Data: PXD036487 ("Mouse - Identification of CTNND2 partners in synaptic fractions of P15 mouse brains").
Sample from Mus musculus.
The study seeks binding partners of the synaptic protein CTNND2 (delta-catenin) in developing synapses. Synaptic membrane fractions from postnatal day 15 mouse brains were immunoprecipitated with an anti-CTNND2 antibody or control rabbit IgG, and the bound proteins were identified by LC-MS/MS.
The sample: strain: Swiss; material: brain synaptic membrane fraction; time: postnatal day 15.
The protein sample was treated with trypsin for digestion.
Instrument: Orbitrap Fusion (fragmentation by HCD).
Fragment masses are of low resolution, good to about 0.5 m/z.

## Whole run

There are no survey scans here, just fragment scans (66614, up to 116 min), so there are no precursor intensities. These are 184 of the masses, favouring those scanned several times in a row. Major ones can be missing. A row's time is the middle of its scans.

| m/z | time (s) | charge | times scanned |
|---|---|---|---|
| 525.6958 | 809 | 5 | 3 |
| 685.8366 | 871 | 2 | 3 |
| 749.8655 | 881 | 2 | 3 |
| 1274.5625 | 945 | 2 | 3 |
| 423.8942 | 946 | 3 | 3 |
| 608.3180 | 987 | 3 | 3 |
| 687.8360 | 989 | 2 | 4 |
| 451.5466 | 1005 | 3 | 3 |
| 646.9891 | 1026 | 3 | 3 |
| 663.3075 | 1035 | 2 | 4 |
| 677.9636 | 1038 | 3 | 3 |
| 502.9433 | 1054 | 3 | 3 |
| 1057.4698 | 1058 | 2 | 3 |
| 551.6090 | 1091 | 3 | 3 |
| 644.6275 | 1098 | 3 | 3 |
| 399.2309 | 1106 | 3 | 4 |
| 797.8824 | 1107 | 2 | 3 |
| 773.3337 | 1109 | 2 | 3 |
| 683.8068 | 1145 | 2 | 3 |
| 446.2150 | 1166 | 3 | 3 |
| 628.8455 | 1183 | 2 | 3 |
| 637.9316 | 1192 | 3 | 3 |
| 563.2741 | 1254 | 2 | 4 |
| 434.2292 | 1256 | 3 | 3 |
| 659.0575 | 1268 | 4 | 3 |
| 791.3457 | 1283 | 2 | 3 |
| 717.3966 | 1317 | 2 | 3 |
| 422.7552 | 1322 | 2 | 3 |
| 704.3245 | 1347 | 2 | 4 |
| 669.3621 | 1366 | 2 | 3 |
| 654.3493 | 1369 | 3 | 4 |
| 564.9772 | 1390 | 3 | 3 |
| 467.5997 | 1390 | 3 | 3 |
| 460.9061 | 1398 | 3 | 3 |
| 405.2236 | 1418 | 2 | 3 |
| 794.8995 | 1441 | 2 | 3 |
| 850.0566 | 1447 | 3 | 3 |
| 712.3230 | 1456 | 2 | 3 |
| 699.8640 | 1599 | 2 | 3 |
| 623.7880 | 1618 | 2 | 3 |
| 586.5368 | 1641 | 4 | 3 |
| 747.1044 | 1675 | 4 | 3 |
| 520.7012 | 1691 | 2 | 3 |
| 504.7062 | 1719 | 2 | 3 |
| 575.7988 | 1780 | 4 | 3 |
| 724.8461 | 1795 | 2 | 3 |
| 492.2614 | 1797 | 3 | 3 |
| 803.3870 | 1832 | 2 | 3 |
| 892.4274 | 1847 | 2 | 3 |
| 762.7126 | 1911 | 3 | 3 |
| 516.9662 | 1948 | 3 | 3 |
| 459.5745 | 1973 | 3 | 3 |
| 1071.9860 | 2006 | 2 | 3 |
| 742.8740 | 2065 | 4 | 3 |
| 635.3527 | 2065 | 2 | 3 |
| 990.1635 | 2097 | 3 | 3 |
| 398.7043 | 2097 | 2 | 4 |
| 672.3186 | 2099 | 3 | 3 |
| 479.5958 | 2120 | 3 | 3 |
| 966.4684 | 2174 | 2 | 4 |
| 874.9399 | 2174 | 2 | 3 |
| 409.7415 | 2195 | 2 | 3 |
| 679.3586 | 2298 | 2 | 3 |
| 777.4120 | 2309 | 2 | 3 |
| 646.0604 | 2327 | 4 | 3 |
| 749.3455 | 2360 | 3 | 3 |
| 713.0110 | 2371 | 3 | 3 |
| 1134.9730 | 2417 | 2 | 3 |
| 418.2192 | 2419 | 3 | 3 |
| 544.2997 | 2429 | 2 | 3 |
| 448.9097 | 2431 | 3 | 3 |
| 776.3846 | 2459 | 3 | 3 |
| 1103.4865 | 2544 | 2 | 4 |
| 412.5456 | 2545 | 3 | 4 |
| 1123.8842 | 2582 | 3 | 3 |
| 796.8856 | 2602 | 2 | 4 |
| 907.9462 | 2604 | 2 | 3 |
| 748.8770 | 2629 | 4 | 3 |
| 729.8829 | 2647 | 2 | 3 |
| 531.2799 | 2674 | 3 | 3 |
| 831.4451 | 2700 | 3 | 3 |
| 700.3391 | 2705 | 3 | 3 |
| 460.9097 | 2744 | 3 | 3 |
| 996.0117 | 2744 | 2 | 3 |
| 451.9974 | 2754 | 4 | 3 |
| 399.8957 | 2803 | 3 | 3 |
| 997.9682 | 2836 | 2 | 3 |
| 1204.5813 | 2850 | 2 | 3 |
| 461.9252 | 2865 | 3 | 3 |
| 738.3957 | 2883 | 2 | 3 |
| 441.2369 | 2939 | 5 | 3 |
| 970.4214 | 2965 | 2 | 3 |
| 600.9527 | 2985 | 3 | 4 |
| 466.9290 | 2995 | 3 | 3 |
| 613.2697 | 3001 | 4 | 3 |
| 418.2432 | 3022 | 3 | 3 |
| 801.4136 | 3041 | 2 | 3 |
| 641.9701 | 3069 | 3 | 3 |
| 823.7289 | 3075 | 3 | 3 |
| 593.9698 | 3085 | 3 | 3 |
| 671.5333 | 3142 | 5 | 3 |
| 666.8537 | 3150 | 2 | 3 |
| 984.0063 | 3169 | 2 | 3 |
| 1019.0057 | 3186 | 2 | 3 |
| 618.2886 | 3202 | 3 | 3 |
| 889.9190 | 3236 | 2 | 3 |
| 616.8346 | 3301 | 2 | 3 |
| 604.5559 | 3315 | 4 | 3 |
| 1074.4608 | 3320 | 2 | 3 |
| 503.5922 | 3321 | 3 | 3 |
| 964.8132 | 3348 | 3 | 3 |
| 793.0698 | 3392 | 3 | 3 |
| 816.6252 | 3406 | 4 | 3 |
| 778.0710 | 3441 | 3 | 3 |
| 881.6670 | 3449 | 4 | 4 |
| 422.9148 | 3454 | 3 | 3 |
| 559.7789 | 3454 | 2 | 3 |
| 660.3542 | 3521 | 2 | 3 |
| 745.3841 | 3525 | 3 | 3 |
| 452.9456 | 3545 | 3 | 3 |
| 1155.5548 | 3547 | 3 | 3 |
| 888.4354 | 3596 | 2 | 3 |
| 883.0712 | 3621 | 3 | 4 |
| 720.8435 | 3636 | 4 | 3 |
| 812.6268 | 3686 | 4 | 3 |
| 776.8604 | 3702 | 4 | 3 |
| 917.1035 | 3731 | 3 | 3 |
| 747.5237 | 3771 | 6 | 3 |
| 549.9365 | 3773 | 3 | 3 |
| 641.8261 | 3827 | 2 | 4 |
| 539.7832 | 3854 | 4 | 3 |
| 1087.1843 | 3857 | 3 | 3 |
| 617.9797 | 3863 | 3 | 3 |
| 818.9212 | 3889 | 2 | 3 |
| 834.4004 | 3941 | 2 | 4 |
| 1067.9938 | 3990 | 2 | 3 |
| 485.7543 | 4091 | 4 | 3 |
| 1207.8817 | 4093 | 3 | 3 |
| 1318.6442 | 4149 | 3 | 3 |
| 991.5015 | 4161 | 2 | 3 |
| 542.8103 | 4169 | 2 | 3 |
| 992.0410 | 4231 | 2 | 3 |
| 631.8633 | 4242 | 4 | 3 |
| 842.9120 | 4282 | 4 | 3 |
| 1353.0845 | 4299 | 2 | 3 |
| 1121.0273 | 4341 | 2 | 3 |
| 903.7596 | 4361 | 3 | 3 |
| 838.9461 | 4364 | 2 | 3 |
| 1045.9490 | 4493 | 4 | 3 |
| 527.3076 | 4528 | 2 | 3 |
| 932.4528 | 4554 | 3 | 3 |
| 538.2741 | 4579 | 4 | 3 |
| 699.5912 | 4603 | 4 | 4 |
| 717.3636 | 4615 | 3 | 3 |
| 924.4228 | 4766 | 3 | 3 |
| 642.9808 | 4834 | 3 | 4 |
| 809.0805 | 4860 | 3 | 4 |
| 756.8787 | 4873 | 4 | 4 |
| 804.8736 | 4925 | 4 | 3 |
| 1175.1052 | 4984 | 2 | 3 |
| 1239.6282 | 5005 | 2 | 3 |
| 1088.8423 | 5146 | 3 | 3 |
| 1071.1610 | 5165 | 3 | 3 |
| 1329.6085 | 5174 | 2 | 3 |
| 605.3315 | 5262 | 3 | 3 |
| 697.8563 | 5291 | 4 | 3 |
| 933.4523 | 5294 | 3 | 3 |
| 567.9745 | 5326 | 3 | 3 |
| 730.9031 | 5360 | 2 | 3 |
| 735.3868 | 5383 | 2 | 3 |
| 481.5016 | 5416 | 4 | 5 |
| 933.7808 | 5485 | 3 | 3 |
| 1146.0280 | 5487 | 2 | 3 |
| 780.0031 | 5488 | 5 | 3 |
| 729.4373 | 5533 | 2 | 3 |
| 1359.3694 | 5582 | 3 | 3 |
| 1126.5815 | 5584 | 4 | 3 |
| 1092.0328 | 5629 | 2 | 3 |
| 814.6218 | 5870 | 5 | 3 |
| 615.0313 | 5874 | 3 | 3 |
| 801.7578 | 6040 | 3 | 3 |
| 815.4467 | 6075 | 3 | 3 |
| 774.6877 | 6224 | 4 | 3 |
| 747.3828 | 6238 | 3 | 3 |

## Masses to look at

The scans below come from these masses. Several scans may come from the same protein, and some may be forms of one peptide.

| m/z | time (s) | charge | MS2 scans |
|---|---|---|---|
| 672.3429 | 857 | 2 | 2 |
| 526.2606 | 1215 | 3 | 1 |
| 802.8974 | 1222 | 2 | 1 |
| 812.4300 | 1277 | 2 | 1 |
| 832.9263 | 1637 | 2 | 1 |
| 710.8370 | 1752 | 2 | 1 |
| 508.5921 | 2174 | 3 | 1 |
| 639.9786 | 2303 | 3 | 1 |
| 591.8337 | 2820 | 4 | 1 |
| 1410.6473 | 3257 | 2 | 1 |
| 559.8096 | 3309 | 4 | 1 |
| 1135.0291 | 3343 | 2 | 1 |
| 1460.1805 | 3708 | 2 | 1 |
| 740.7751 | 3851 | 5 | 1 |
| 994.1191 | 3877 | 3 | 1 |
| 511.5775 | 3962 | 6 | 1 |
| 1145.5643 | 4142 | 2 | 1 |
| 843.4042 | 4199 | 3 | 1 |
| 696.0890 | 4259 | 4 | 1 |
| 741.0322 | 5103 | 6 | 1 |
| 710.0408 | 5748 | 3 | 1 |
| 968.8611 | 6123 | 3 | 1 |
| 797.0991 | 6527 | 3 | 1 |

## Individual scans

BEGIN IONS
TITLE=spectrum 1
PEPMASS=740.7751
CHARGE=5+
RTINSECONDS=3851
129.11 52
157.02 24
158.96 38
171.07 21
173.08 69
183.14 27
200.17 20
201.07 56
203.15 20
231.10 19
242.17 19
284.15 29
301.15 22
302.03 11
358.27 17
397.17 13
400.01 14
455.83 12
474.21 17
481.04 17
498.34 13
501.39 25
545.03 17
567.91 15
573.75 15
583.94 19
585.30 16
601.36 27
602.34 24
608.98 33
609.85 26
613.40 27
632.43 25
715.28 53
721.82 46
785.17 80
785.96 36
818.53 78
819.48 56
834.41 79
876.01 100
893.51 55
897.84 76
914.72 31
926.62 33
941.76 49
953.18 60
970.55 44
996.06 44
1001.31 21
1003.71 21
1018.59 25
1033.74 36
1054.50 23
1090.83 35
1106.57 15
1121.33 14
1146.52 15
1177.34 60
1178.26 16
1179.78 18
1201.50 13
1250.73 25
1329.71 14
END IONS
Potential peptides: {"LSTEGNLEDLKFPENMGHGSTIQLSANTLKQNGR": "almost certain"}
Peak annotations: 157.02 -> y1-H2O | 173.08 -> a2 | 183.14 -> b2-H2O | 201.07 -> b2 | 284.15 -> b3-H2O | 358.27 -> y6^2 or b7^2 | 474.21 -> y4 | 501.39 -> y9^2 | 545.03 -> y10^2 | 585.30 -> y5-NH3 or b6-NH3 | 608.98 -> y17^3 | 715.28 -> y6 or b7 | 721.82 -> y13^2 | 785.17 -> y22^3 | 834.41 -> y23^3 | 914.72 -> y25^3 | 941.76 -> y18^2 | 953.18 -> y26^3 | 996.06 -> y27^3 or b28^3 | 1001.31 -> y9 | 1033.74 -> y28^3 or b29^3 | 1054.50 -> b10-H2O | 1090.83 -> y30^3 | 1177.34 -> y22^2 | 1201.50 -> y11 | 1250.73 -> y23^2 | 1329.71 -> y12

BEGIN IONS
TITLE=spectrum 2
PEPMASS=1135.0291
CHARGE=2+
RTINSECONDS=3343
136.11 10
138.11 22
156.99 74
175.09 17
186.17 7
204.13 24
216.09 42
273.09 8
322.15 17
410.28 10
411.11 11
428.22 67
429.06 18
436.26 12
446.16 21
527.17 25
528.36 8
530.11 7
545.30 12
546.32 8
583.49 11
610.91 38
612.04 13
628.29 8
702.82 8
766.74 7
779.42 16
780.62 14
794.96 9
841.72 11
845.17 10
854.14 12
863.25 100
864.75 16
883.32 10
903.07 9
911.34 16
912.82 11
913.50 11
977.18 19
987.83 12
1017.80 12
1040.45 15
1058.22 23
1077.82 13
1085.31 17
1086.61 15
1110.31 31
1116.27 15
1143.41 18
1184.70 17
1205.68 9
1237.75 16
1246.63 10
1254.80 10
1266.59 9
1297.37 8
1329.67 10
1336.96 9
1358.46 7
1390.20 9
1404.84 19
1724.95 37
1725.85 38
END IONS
Potential peptides: {"NTETVPSQNNSGSSSPVFNFR": "almost certain"}
Peak annotations: 156.99 -> y1-H2O | 175.09 -> y1 | 216.09 -> b2 | 322.15 -> y2 | 428.22 -> b4-H2O | 436.26 -> y3 | 446.16 -> b4 | 527.17 -> b5-H2O | 528.36 -> b5-H2O isotope | 545.30 -> b5 | 779.42 -> y6 | 863.25 -> y16^2 | 1040.45 -> y9 | 1184.70 -> y11 | 1724.95 -> y16 | 1725.85 -> y16 isotope

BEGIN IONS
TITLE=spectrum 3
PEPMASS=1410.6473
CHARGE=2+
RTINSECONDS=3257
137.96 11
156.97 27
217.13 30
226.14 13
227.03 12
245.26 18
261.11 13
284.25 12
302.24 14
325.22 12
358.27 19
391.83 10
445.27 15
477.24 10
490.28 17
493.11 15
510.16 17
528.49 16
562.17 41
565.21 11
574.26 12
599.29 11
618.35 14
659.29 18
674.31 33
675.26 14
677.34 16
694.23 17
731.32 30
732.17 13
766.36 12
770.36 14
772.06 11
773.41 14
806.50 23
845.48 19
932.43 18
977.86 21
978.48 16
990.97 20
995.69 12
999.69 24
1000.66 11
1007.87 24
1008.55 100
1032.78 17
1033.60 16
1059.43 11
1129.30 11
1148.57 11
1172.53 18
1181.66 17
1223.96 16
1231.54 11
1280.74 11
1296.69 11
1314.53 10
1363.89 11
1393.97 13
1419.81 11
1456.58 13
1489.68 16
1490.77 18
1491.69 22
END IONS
Potential peptides: {"MIISTMEPQVSNGPTSNTSNGPSSNNR": "highly likely"}
Peak annotations: 217.13 -> a2 | 245.26 -> b2 | 358.27 -> b3 | 445.27 -> b4 | 490.28 -> y4 | 659.29 -> b6-H2O | 674.31 -> y6 | 675.26 -> y6 isotope | 677.34 -> b6 | 731.32 -> y7 | 732.17 -> y7 isotope | 806.50 -> b7 | 845.48 -> y8 | 932.43 -> y9 | 1314.53 -> b12-NH3 | 1489.68 -> y15 | 1490.77 -> y15 isotope

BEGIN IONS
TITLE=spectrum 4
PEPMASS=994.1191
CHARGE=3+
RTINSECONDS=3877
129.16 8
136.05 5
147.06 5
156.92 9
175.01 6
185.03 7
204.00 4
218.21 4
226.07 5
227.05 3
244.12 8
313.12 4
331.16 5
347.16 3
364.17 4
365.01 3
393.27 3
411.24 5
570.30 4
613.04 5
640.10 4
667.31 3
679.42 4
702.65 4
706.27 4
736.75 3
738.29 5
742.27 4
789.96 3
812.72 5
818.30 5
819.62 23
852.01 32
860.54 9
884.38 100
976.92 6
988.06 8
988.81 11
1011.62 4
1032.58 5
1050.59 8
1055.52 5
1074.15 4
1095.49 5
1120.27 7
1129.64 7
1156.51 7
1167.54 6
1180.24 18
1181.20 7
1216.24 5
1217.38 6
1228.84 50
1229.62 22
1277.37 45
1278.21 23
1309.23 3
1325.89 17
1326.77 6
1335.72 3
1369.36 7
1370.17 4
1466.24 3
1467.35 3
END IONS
Potential peptides: {"QDSPPPPYDTYPRPPSMSCASPYVEAK": "highly likely"}
Peak annotations: 129.16 -> y1-H2O | 136.05 -> imm. Y | 147.06 -> y1 | 218.21 -> y2 | 226.07 -> b2-H2O | 244.12 -> b2 | 313.12 -> b3-H2O | 331.16 -> b3 | 347.16 -> y3 | 411.24 -> b4-NH3 | 706.27 -> y6 | 819.62 -> y22^3 | 852.01 -> y23^3 | 860.54 -> y16^2 | 884.38 -> y24^3 | 988.06 -> prec-H2O^3 | 1167.54 -> y11-H2O | 1180.24 -> y21^2 | 1228.84 -> y22^2 | 1277.37 -> y23^2 | 1325.89 -> y24^2 | 1369.36 -> y25^2

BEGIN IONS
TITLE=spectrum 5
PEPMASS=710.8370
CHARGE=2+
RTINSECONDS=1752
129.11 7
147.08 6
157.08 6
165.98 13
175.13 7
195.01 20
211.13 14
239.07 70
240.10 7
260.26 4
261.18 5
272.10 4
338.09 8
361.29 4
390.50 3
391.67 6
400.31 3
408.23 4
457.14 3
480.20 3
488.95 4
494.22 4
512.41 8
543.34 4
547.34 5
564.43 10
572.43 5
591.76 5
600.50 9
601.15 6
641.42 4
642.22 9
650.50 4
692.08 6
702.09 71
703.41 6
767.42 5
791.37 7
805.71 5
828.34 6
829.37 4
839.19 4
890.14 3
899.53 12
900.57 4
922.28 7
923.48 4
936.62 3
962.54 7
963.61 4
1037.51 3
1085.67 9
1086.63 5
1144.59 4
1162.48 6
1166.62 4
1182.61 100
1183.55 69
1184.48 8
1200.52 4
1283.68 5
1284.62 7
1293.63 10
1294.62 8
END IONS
Potential peptides: {"HTPYMVQPEYR": "almost certain"}
Peak annotations: 157.08 -> y1-H2O | 175.13 -> y1 | 211.13 -> a2 | 239.07 -> b2 | 338.09 -> y2 | 543.34 -> y8^2 | 547.34 -> y4-NH3 | 564.43 -> y4 | 591.76 -> y9^2 | 642.22 -> y10^2 | 702.09 -> prec-H2O^2 | 791.37 -> y6 | 1085.67 -> y8 | 1086.63 -> y8 isotope | 1182.61 -> y9 | 1183.55 -> y9 isotope | 1283.68 -> y10

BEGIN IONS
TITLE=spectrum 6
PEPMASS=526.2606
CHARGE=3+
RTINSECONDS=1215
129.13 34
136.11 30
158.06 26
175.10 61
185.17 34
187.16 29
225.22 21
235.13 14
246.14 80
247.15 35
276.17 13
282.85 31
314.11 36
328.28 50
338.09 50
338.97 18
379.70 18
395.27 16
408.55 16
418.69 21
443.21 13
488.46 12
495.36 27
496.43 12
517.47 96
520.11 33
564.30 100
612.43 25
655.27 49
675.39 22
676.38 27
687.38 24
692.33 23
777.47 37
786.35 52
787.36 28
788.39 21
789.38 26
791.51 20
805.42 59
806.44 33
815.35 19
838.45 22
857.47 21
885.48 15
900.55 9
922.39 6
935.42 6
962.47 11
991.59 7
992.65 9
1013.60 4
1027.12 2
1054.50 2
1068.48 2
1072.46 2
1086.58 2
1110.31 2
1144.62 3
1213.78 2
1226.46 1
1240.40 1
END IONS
Relative to scan 5, this peptide measures about 156.10 Da heavier. The peaks in common include that scan's y1, y2, y4 and y6. Moved by the same mass: scan 5's b2 to 395.27 (b3 here).
Potential peptides: {"RHTPYMVQPEYR": "almost certain"}
Peak annotations: 129.13 -> a1 | 136.11 -> imm. Y | 158.06 -> y1-NH3 | 175.10 -> y1 | 276.17 -> b2-H2O | 282.85 -> y4^2 | 328.28 -> b5^2 | 338.09 -> y2 | 395.27 -> b3 | 443.21 -> b7^2 | 564.30 -> y4 | 655.27 -> b5 | 675.39 -> y5-NH3 | 692.33 -> y5 | 786.35 -> b6 | 787.36 -> b6 isotope | 791.51 -> y6 | 885.48 -> b7 | 922.39 -> y7 | 1013.60 -> b8

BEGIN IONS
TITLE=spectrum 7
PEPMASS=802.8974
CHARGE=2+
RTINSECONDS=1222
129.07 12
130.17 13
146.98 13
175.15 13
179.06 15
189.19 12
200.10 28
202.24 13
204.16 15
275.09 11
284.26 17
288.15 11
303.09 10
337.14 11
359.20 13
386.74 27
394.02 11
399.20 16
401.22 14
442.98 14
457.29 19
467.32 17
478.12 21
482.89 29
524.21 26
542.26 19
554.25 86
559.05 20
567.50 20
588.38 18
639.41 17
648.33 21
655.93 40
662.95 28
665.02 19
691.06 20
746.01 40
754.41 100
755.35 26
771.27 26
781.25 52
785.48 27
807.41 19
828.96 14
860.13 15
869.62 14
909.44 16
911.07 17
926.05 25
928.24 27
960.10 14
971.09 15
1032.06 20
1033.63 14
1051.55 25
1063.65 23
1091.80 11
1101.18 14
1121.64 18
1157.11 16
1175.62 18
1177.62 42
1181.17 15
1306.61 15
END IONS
Potential peptides: {"GGGAGGAGGPGQGGLPPGQR": "almost certain"}
Peak annotations: 175.15 -> y1 | 303.09 -> y2 | 457.29 -> y4 | 467.32 -> b8-H2O | 524.21 -> b9-H2O | 542.26 -> b9 | 554.25 -> y5 | 639.41 -> b10 | 746.01 -> y18^2 | 781.25 -> y8 | 807.41 -> b12-NH3 | 909.44 -> y9 | 1033.63 -> b15-H2O | 1051.55 -> b15 | 1063.65 -> y11 | 1177.62 -> y13

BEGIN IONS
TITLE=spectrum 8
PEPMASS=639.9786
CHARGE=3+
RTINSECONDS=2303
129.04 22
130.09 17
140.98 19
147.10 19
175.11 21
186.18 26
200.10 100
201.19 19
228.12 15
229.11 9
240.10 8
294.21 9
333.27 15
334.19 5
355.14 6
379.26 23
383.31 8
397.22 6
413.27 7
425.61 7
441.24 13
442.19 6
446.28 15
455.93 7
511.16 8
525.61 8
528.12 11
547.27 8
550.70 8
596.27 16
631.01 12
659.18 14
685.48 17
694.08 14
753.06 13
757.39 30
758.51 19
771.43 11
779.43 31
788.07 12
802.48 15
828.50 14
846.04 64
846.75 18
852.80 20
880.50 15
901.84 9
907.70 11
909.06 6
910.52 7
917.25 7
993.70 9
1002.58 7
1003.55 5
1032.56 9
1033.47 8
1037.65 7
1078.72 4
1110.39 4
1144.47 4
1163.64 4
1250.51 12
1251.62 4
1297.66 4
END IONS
Potential peptides: {"NISSEHSMSSTPLTIGEK": "almost certain"}
Peak annotations: 129.04 -> y1-H2O | 147.10 -> y1 | 200.10 -> a2 | 228.12 -> b2 | 333.27 -> y3 | 379.26 -> y7^2 | 446.28 -> y4 | 547.27 -> y5 | 685.48 -> y13-H2O^2 | 757.39 -> y7 | 758.51 -> y7 isotope | 802.48 -> y15^2 | 846.04 -> y16^2 | 1032.56 -> y10 | 1033.47 -> y10 isotope | 1144.47 -> b11-NH3 | 1163.64 -> y11 | 1250.51 -> y12 | 1251.62 -> y12 isotope

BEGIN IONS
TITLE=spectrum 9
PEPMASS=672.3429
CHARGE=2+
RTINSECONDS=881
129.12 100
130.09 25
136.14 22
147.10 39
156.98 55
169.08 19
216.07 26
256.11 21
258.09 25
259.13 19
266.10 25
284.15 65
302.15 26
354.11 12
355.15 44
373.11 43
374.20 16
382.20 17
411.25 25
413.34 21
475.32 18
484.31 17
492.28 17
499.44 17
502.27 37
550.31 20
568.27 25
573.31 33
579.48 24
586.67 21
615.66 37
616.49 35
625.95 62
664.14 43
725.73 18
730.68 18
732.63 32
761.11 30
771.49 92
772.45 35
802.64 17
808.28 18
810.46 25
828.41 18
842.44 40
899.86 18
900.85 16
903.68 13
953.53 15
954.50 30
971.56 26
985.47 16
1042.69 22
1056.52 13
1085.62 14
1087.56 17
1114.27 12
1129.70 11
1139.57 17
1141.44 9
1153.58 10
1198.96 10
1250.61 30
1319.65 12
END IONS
Potential peptides: {"[Acetyl]-ATSAEAPAKEAQK": "almost certain"}
Peak annotations: 129.12 -> y1-H2O | 147.10 -> y1 | 258.09 -> y2-NH3 | 284.15 -> b3-H2O | 302.15 -> b3 | 355.15 -> b4-H2O | 373.11 -> b4 | 374.20 -> b4 isotope | 475.32 -> y4 | 484.31 -> b5-H2O | 502.27 -> b5 | 573.31 -> b6 | 615.66 -> y12^2 | 771.49 -> y7 | 772.45 -> y7 isotope | 842.44 -> y8 | 953.53 -> y9-H2O | 954.50 -> y9-NH3 | 971.56 -> y9 | 1042.69 -> y10 | 1129.70 -> y11

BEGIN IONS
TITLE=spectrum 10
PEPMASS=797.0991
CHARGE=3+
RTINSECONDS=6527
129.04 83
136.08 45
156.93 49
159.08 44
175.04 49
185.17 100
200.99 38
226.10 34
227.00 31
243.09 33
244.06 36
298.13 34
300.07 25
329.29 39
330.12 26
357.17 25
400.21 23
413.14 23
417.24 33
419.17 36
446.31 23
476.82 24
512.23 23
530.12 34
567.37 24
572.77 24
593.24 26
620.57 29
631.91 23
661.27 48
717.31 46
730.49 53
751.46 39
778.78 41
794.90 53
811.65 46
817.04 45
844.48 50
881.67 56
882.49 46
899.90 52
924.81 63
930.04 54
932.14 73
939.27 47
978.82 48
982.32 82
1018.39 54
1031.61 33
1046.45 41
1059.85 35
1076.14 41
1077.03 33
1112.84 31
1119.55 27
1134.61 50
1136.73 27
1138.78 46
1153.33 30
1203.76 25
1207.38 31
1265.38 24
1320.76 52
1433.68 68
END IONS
Potential peptides: {"LALESICLLLGESTTDWKQIR": "almost certain"}
Peak annotations: 159.08 -> imm. W | 175.04 -> y1 | 185.17 -> b2 | 298.13 -> b3 | 661.27 -> y11^2 | 717.31 -> y12^2 | 730.49 -> y5 or b7 | 982.32 -> y17^2 | 1046.45 -> y18^2 | 1134.61 -> y9 | 1138.78 -> y20^2 | 1320.76 -> y11 | 1433.68 -> y12

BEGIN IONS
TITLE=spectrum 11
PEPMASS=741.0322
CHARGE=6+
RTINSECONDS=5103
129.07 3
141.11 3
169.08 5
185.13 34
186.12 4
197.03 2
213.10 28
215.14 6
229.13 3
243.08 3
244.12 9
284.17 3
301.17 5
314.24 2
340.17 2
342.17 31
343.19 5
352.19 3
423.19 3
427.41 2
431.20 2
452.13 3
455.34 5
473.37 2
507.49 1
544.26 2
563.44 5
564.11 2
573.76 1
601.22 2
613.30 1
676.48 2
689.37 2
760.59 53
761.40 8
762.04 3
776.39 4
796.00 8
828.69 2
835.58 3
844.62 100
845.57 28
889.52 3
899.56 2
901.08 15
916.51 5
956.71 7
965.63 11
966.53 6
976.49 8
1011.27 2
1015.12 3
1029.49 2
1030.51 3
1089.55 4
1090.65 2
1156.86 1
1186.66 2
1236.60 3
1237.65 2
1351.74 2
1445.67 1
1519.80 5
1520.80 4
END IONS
Potential peptides: not identified

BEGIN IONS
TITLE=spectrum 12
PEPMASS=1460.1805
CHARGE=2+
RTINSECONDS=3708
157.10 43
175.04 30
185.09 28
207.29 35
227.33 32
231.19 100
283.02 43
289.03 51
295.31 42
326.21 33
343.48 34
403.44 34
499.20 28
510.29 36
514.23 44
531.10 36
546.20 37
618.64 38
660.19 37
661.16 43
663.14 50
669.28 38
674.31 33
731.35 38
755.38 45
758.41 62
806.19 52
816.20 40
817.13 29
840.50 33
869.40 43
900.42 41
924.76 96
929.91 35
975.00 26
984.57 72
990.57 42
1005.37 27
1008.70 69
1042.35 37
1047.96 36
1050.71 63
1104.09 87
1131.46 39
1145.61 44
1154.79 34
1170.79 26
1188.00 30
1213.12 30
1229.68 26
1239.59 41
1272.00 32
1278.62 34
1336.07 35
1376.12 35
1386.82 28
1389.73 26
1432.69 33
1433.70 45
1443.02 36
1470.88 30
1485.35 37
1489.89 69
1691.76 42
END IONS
Compared with scan 3, this peptide measures about 99.07 Da heavier. Recurring here: scan 3's y6, y7 and y15.
Potential peptides: {"VMIISTMEPQVSNGPTSNTSNGPSSNNR": "highly likely"}
Peak annotations: 157.10 -> y1-H2O | 175.04 -> y1 | 231.19 -> b2 | 289.03 -> y2 | 326.21 -> b3-H2O | 403.44 -> y3 | 674.31 -> y6 | 731.35 -> y7 | 758.41 -> b7-H2O | 984.57 -> b9-H2O | 1229.68 -> b11 | 1432.69 -> y14 | 1489.89 -> y15

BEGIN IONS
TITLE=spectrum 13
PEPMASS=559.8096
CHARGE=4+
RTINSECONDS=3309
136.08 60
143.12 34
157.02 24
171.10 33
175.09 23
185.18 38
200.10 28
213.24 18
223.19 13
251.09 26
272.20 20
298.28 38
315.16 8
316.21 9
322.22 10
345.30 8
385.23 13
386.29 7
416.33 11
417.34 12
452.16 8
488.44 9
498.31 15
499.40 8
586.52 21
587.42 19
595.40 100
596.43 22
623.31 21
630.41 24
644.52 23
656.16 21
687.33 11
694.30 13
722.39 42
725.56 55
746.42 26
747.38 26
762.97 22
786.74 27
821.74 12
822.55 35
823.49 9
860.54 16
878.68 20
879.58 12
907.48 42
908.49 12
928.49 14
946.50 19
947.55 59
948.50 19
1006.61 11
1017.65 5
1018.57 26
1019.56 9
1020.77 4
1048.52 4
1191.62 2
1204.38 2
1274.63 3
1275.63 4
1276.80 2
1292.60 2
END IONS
Potential peptides: {"IHAGDEVIQVNHQTVPLIPR": "almost certain"}
Peak annotations: 157.02 -> y1-H2O | 175.09 -> y1 | 223.19 -> a2 | 251.09 -> b2 | 272.20 -> y2 | 298.28 -> y5^2 | 322.22 -> b3 | 385.23 -> y3 | 498.31 -> y4 | 595.40 -> y5 | 596.43 -> y5 isotope | 623.31 -> b6 | 694.30 -> y6 or a7 | 722.39 -> b7 | 762.97 -> b14-H2O^2 | 821.74 -> b15^2 | 946.50 -> b9-NH3

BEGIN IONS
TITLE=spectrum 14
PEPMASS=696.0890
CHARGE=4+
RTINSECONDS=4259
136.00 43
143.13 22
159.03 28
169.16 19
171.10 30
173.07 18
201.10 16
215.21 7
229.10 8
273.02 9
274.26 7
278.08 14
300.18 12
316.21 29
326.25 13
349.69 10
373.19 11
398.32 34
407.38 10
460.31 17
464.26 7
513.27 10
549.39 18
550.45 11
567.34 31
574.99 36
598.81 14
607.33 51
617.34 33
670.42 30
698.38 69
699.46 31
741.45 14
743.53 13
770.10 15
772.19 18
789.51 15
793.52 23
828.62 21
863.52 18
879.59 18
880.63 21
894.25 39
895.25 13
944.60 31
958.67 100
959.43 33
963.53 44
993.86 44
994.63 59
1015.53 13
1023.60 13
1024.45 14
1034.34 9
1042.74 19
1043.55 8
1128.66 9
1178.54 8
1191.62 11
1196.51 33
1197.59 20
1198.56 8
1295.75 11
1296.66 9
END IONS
Potential peptides: {"LRPISMPVEYNWVGDYEDPNKMK": "almost certain"}
Peak annotations: 136.00 -> imm. Y | 159.03 -> imm. W | 278.08 -> y2 | 349.69 -> b6^2 | 398.32 -> b7^2 | 549.39 -> b5-H2O | 567.34 -> b5 | 598.81 -> y10^2 | 617.34 -> y5 | 670.42 -> a6 | 698.38 -> b6 | 699.46 -> b6 isotope | 741.45 -> y12^2 | 789.51 -> y13-H2O^2 | 793.52 -> b13^2 | 879.59 -> b15^2 | 944.60 -> y15^2 | 993.86 -> y16^2 | 1023.60 -> b9 | 1024.45 -> y8 | 1042.74 -> y17^2 | 1178.54 -> y10-H2O | 1196.51 -> y10 | 1197.59 -> y10 isotope

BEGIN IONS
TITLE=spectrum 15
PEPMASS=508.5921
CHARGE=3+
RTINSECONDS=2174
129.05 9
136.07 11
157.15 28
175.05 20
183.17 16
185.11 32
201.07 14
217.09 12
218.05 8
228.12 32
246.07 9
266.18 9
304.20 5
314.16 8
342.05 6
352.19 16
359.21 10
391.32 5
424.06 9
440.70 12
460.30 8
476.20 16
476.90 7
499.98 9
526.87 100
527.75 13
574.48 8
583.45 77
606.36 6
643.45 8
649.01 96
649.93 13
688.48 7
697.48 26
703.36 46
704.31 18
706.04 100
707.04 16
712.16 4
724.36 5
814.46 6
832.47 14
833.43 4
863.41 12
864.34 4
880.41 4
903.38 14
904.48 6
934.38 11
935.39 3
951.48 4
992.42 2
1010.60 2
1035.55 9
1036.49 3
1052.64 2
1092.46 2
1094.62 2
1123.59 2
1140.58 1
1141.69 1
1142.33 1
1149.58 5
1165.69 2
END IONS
Potential peptides: {"INMLTAGYAERER": "almost certain"}
Peak annotations: 136.07 -> imm. Y | 157.15 -> y1-H2O | 175.05 -> y1 | 228.12 -> b2 | 304.20 -> y2 | 359.21 -> b3 | 440.70 -> y7^2 | 460.30 -> y3 | 476.20 -> y8^2 | 526.87 -> y9^2 | 574.48 -> y10-H2O^2 | 583.45 -> y10^2 | 643.45 -> y5-NH3 | 649.01 -> y11^2 | 706.04 -> y12^2 | 863.41 -> y7-NH3 | 880.41 -> y7 | 951.48 -> y8 | 1035.55 -> y9-NH3 | 1036.49 -> y9-NH3 isotope | 1052.64 -> y9 | 1165.69 -> y10

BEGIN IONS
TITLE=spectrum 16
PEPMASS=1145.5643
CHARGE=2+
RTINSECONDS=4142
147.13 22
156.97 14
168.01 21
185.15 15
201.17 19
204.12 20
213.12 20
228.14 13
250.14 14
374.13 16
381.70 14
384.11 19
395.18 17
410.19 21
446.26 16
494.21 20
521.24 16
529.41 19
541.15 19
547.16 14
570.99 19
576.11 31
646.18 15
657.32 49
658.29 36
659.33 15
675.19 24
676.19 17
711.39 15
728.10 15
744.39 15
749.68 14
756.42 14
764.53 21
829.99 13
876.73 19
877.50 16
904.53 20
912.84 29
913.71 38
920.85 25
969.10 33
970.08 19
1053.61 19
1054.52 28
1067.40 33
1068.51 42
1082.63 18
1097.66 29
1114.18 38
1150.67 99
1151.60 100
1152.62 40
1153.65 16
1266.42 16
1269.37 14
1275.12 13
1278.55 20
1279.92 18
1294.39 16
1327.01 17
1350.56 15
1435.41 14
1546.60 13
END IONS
Potential peptides: {"GTSTVLPSASLHAPPEPIEEAEG with an M+1 precursor": "less likely", "SNLMM[Oxidation]SLFEPGPEPLQWLGK": "less likely"}
Peak annotations, taking the likeliest candidate: 228.14 -> b3-H2O | 446.26 -> b5 | 541.15 -> b6-H2O | 744.39 -> y7 | 913.71 -> y18-H2O^2 | 1067.40 -> y10 | 1151.60 -> b12 | 1152.62 -> b12 isotope | 1546.60 -> y15

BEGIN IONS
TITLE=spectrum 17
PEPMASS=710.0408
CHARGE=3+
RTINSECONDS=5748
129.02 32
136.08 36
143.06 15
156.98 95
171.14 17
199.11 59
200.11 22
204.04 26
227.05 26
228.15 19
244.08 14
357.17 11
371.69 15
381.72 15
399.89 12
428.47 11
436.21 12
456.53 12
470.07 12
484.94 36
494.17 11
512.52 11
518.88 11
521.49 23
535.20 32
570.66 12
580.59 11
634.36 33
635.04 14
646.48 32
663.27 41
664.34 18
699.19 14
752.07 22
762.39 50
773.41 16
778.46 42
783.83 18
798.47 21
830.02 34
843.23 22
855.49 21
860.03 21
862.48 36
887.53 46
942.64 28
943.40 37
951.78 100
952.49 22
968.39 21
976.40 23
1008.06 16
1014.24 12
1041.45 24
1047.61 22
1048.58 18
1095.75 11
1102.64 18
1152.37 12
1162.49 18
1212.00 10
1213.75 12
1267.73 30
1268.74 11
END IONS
Potential peptides: {"LLQDVRQDLADVVQVCEGK": "almost certain"}
Peak annotations: 129.02 -> y1-H2O | 199.11 -> a2 | 204.04 -> y2 | 227.05 -> b2 | 381.72 -> y7^2 | 436.21 -> y4 | 470.07 -> b4 | 484.94 -> b8^2 | 535.20 -> y5 | 634.36 -> b11^2 | 663.27 -> y6 | 664.34 -> y6 isotope | 762.39 -> y7 | 830.02 -> y15^2 | 887.53 -> y16^2 | 951.78 -> y17^2 | 968.39 -> b8 | 976.40 -> y9 | 1008.06 -> y18^2 | 1047.61 -> y10 | 1048.58 -> y10 isotope | 1267.73 -> b11 | 1268.74 -> b11 isotope

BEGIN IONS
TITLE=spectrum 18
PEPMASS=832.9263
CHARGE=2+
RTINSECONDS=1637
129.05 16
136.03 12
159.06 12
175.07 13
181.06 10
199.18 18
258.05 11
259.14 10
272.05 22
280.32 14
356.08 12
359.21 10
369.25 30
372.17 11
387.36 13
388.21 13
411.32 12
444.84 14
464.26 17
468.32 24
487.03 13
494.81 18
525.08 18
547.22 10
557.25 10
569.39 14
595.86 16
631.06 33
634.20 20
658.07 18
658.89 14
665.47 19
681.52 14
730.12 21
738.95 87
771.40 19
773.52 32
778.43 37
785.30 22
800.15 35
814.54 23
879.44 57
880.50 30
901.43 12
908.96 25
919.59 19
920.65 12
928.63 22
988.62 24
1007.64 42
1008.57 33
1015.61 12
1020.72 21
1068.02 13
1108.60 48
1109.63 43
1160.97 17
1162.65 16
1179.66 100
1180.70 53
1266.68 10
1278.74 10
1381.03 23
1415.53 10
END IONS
Potential peptides: {"TSPTVATQTGASVTSTR": "almost certain"}
Peak annotations: 175.07 -> y1 | 359.21 -> a4 | 369.25 -> b4-H2O | 387.36 -> b4 | 464.26 -> y4 | 468.32 -> b5-H2O | 557.25 -> b6 | 631.06 -> y13-H2O^2 | 738.95 -> y15^2 | 778.43 -> y8 | 879.44 -> y9 | 880.50 -> y9 isotope | 1007.64 -> y10 | 1008.57 -> y10 isotope | 1015.61 -> b11 | 1108.60 -> y11 | 1162.65 -> y12-NH3 | 1179.66 -> y12 | 1180.70 -> y12 isotope | 1278.74 -> y13

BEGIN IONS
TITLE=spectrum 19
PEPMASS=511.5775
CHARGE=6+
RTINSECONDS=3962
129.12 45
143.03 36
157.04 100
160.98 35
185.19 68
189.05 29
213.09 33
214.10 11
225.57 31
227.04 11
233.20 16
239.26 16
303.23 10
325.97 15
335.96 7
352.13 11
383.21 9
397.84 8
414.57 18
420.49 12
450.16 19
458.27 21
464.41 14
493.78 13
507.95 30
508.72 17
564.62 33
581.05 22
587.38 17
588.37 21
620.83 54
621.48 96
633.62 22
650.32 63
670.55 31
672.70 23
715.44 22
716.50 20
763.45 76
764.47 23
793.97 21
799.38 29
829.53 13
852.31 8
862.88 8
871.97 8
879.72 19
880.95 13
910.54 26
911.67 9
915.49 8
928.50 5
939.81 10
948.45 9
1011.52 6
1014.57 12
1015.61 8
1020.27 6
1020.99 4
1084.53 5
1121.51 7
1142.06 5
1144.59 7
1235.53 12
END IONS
Potential peptides: {"STAGDTHLGGEDFDNRMVNHFIAEFKR": "almost certain"}
Peak annotations: 157.04 -> y1-H2O | 160.98 -> a2 | 189.05 -> b2 | 225.57 -> y3^2 | 303.23 -> y2 | 325.97 -> y5^2 | 335.96 -> b7^2 | 450.16 -> y3 | 650.32 -> y5 | 763.45 -> y6 | 764.47 -> y6 isotope | 799.38 -> y20^3 | 910.54 -> y7 | 911.67 -> y7 isotope | 1020.27 -> y16^2 | 1084.53 -> y17^2 | 1144.59 -> y9-NH3

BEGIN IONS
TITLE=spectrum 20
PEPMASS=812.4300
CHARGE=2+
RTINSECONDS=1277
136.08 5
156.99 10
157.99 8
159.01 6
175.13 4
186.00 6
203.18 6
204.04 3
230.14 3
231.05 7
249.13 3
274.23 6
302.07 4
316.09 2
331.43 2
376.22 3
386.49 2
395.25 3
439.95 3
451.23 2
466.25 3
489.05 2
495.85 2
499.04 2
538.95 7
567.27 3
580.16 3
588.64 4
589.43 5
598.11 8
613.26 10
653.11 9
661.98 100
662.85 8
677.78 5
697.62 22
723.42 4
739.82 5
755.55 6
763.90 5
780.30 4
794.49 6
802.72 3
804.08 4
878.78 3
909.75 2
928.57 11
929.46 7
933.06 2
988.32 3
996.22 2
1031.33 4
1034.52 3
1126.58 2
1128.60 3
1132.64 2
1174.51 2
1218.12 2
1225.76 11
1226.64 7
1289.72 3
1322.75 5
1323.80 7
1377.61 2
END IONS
Potential peptides: {"MVAPPAEPTRQPTTK": "almost certain"}
Peak annotations: 203.18 -> a2 | 230.14 -> y2-H2O | 274.23 -> a3 | 302.07 -> b3 | 567.27 -> b6 | 613.26 -> y11^2 | 653.11 -> y12-H2O^2 | 661.98 -> y12^2 | 697.62 -> y13^2 | 928.57 -> y8 | 929.46 -> y8 isotope | 1128.60 -> y10 | 1225.76 -> y11 | 1226.64 -> y11 isotope | 1322.75 -> y12

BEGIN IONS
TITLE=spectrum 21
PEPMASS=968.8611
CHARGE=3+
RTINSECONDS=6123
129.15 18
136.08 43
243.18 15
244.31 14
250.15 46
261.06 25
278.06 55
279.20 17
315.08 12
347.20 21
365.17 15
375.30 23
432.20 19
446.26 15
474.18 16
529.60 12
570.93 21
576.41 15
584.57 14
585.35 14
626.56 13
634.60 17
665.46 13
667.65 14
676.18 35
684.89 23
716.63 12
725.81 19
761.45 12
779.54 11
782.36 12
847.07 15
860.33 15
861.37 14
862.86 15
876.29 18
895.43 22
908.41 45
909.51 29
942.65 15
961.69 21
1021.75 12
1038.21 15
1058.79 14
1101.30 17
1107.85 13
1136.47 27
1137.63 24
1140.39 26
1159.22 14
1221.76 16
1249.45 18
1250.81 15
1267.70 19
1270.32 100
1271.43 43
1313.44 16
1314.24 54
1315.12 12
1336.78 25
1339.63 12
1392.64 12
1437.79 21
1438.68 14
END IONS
Potential peptides: {"VGAFVNKPINQVTVTSLDIPFAMFAPK": "almost certain"}
Peak annotations: 129.15 -> a2 or y1-H2O | 315.08 -> y3 | 347.20 -> a4 | 375.30 -> b4 | 474.18 -> b5 | 634.60 -> b12^2 | 676.18 -> b13-H2O^2 | 684.89 -> b13^2 | 908.41 -> y8 | 909.51 -> y8 isotope | 942.65 -> b18^2 | 1021.75 -> y9 | 1136.47 -> y10 | 1137.63 -> y10 isotope | 1159.22 -> y21^2 | 1267.70 -> b12 | 1336.78 -> y12 | 1339.63 -> y24^2 | 1437.79 -> y13 | 1438.68 -> y13 isotope

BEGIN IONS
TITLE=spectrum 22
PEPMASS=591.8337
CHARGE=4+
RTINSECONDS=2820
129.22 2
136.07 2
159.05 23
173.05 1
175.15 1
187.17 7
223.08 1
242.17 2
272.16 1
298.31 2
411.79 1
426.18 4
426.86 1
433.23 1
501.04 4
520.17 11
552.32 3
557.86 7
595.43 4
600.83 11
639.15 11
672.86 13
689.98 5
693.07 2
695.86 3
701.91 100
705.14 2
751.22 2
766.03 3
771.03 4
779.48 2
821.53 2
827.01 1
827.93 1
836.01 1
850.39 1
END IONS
Potential peptides: no confident match

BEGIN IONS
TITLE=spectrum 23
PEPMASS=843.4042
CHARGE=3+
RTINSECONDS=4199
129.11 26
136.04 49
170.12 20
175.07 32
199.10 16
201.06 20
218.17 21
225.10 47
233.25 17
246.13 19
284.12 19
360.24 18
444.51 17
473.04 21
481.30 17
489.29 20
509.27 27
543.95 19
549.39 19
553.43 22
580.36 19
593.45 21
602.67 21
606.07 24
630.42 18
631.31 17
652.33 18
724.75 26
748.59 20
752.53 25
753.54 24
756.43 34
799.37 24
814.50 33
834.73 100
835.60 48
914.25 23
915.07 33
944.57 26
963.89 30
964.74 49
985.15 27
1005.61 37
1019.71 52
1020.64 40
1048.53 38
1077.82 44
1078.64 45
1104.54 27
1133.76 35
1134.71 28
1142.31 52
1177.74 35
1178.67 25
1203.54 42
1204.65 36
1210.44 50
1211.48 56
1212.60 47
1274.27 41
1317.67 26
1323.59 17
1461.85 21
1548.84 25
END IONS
Potential peptides: {"RFNIVEEDTVLYCYEYEKGR with an M+2 precursor": "almost certain"}
Peak annotations: 129.11 -> a1 | 136.04 -> imm. Y | 175.07 -> y1 | 360.24 -> y3 | 489.29 -> y4 | 593.45 -> b10-H2O^2 | 602.67 -> b10^2 | 630.42 -> b5 | 652.33 -> y5 | 944.57 -> y7 | 1019.71 -> b16^2 | 1104.54 -> b9 | 1203.54 -> b10 | 1204.65 -> b10 isotope | 1210.44 -> y9 | 1323.59 -> y10

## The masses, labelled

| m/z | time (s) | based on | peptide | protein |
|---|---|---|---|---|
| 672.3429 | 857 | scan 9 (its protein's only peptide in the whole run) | [Acetyl]-ATSAEAPAKEAQK | Krr1 (rests on one peptide) |
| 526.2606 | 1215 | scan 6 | RHTPYMVQPEYR | Ldb2 |
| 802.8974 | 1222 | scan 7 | GGGAGGAGGPGQGGLPPGQR | Cacna1b |
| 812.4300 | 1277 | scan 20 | MVAPPAEPTRQPTTK | Ldb2 |
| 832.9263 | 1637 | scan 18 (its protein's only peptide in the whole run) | TSPTVATQTGASVTSTR | Fam117b (rests on one peptide) |
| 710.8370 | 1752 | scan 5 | HTPYMVQPEYR | Ldb2 |
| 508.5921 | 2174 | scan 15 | INMLTAGYAERER | Cnksr2 |
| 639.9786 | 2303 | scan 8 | NISSEHSMSSTPLTIGEK | Bmpr2 |
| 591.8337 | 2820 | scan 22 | not assigned | - |
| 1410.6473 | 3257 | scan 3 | MIISTMEPQVSNGPTSNTSNGPSSNNR | Elavl4 |
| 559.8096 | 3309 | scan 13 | IHAGDEVIQVNHQTVPLIPR | a variant or close relative of Cnksr2 |
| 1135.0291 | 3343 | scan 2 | NTETVPSQNNSGSSSPVFNFR | Camsap3 |
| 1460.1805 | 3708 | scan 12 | VMIISTMEPQVSNGPTSNTSNGPSSNNR | a variant or close relative of Elavl4 |
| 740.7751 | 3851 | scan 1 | LSTEGNLEDLKFPENMGHGSTIQLSANTLKQNGR | Adgrl3 |
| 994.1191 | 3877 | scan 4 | QDSPPPPYDTYPRPPSMSCASPYVEAK | Cnksr2 |
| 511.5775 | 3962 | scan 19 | STAGDTHLGGEDFDNRMVNHFIAEFKR | Hspa8 |
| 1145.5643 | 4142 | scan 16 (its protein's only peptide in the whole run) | GTSTVLPSASLHAPPEPIEEAEG with an M+1 precursor (only a guess) | Fam117b, if the peptide is right (rests on one peptide) |
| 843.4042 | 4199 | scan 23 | RFNIVEEDTVLYCYEYEKGR with an M+2 precursor | Cnksr2 |
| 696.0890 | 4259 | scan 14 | LRPISMPVEYNWVGDYEDPNKMK | Cnksr2 |
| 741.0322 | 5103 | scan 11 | not assigned | - |
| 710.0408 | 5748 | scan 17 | LLQDVRQDLADVVQVCEGK | Dync1h1 |
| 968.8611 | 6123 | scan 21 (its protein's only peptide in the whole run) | VGAFVNKPINQVTVTSLDIPFAMFAPK | Atg13 (rests on one peptide) |
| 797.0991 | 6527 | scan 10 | LALESICLLLGESTTDWKQIR | Dync1h1 |

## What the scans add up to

- Scans 3 and 12: 2 peptides of ELAV-like protein 4 (Elavl4, Q61701) or of its close relatives.
- Scans 4, 13, 14, 15 and 23: 5 peptides of Connector enhancer of kinase suppressor of ras 2 (Cnksr2, Q80YA9) or of its close relatives.
- Scans 5, 6 and 20: 3 peptides of LIM domain-binding protein 2 (Ldb2, O55203). These scans cover residues 20-31 and 242-256 of its 373 residues.
- Scans 10 and 17: 2 peptides of Cytoplasmic dynein 1 heavy chain 1 (Dync1h1, Q9JHU4). These scans cover residues 3317-3337 and 4421-4439 of its 4644 residues.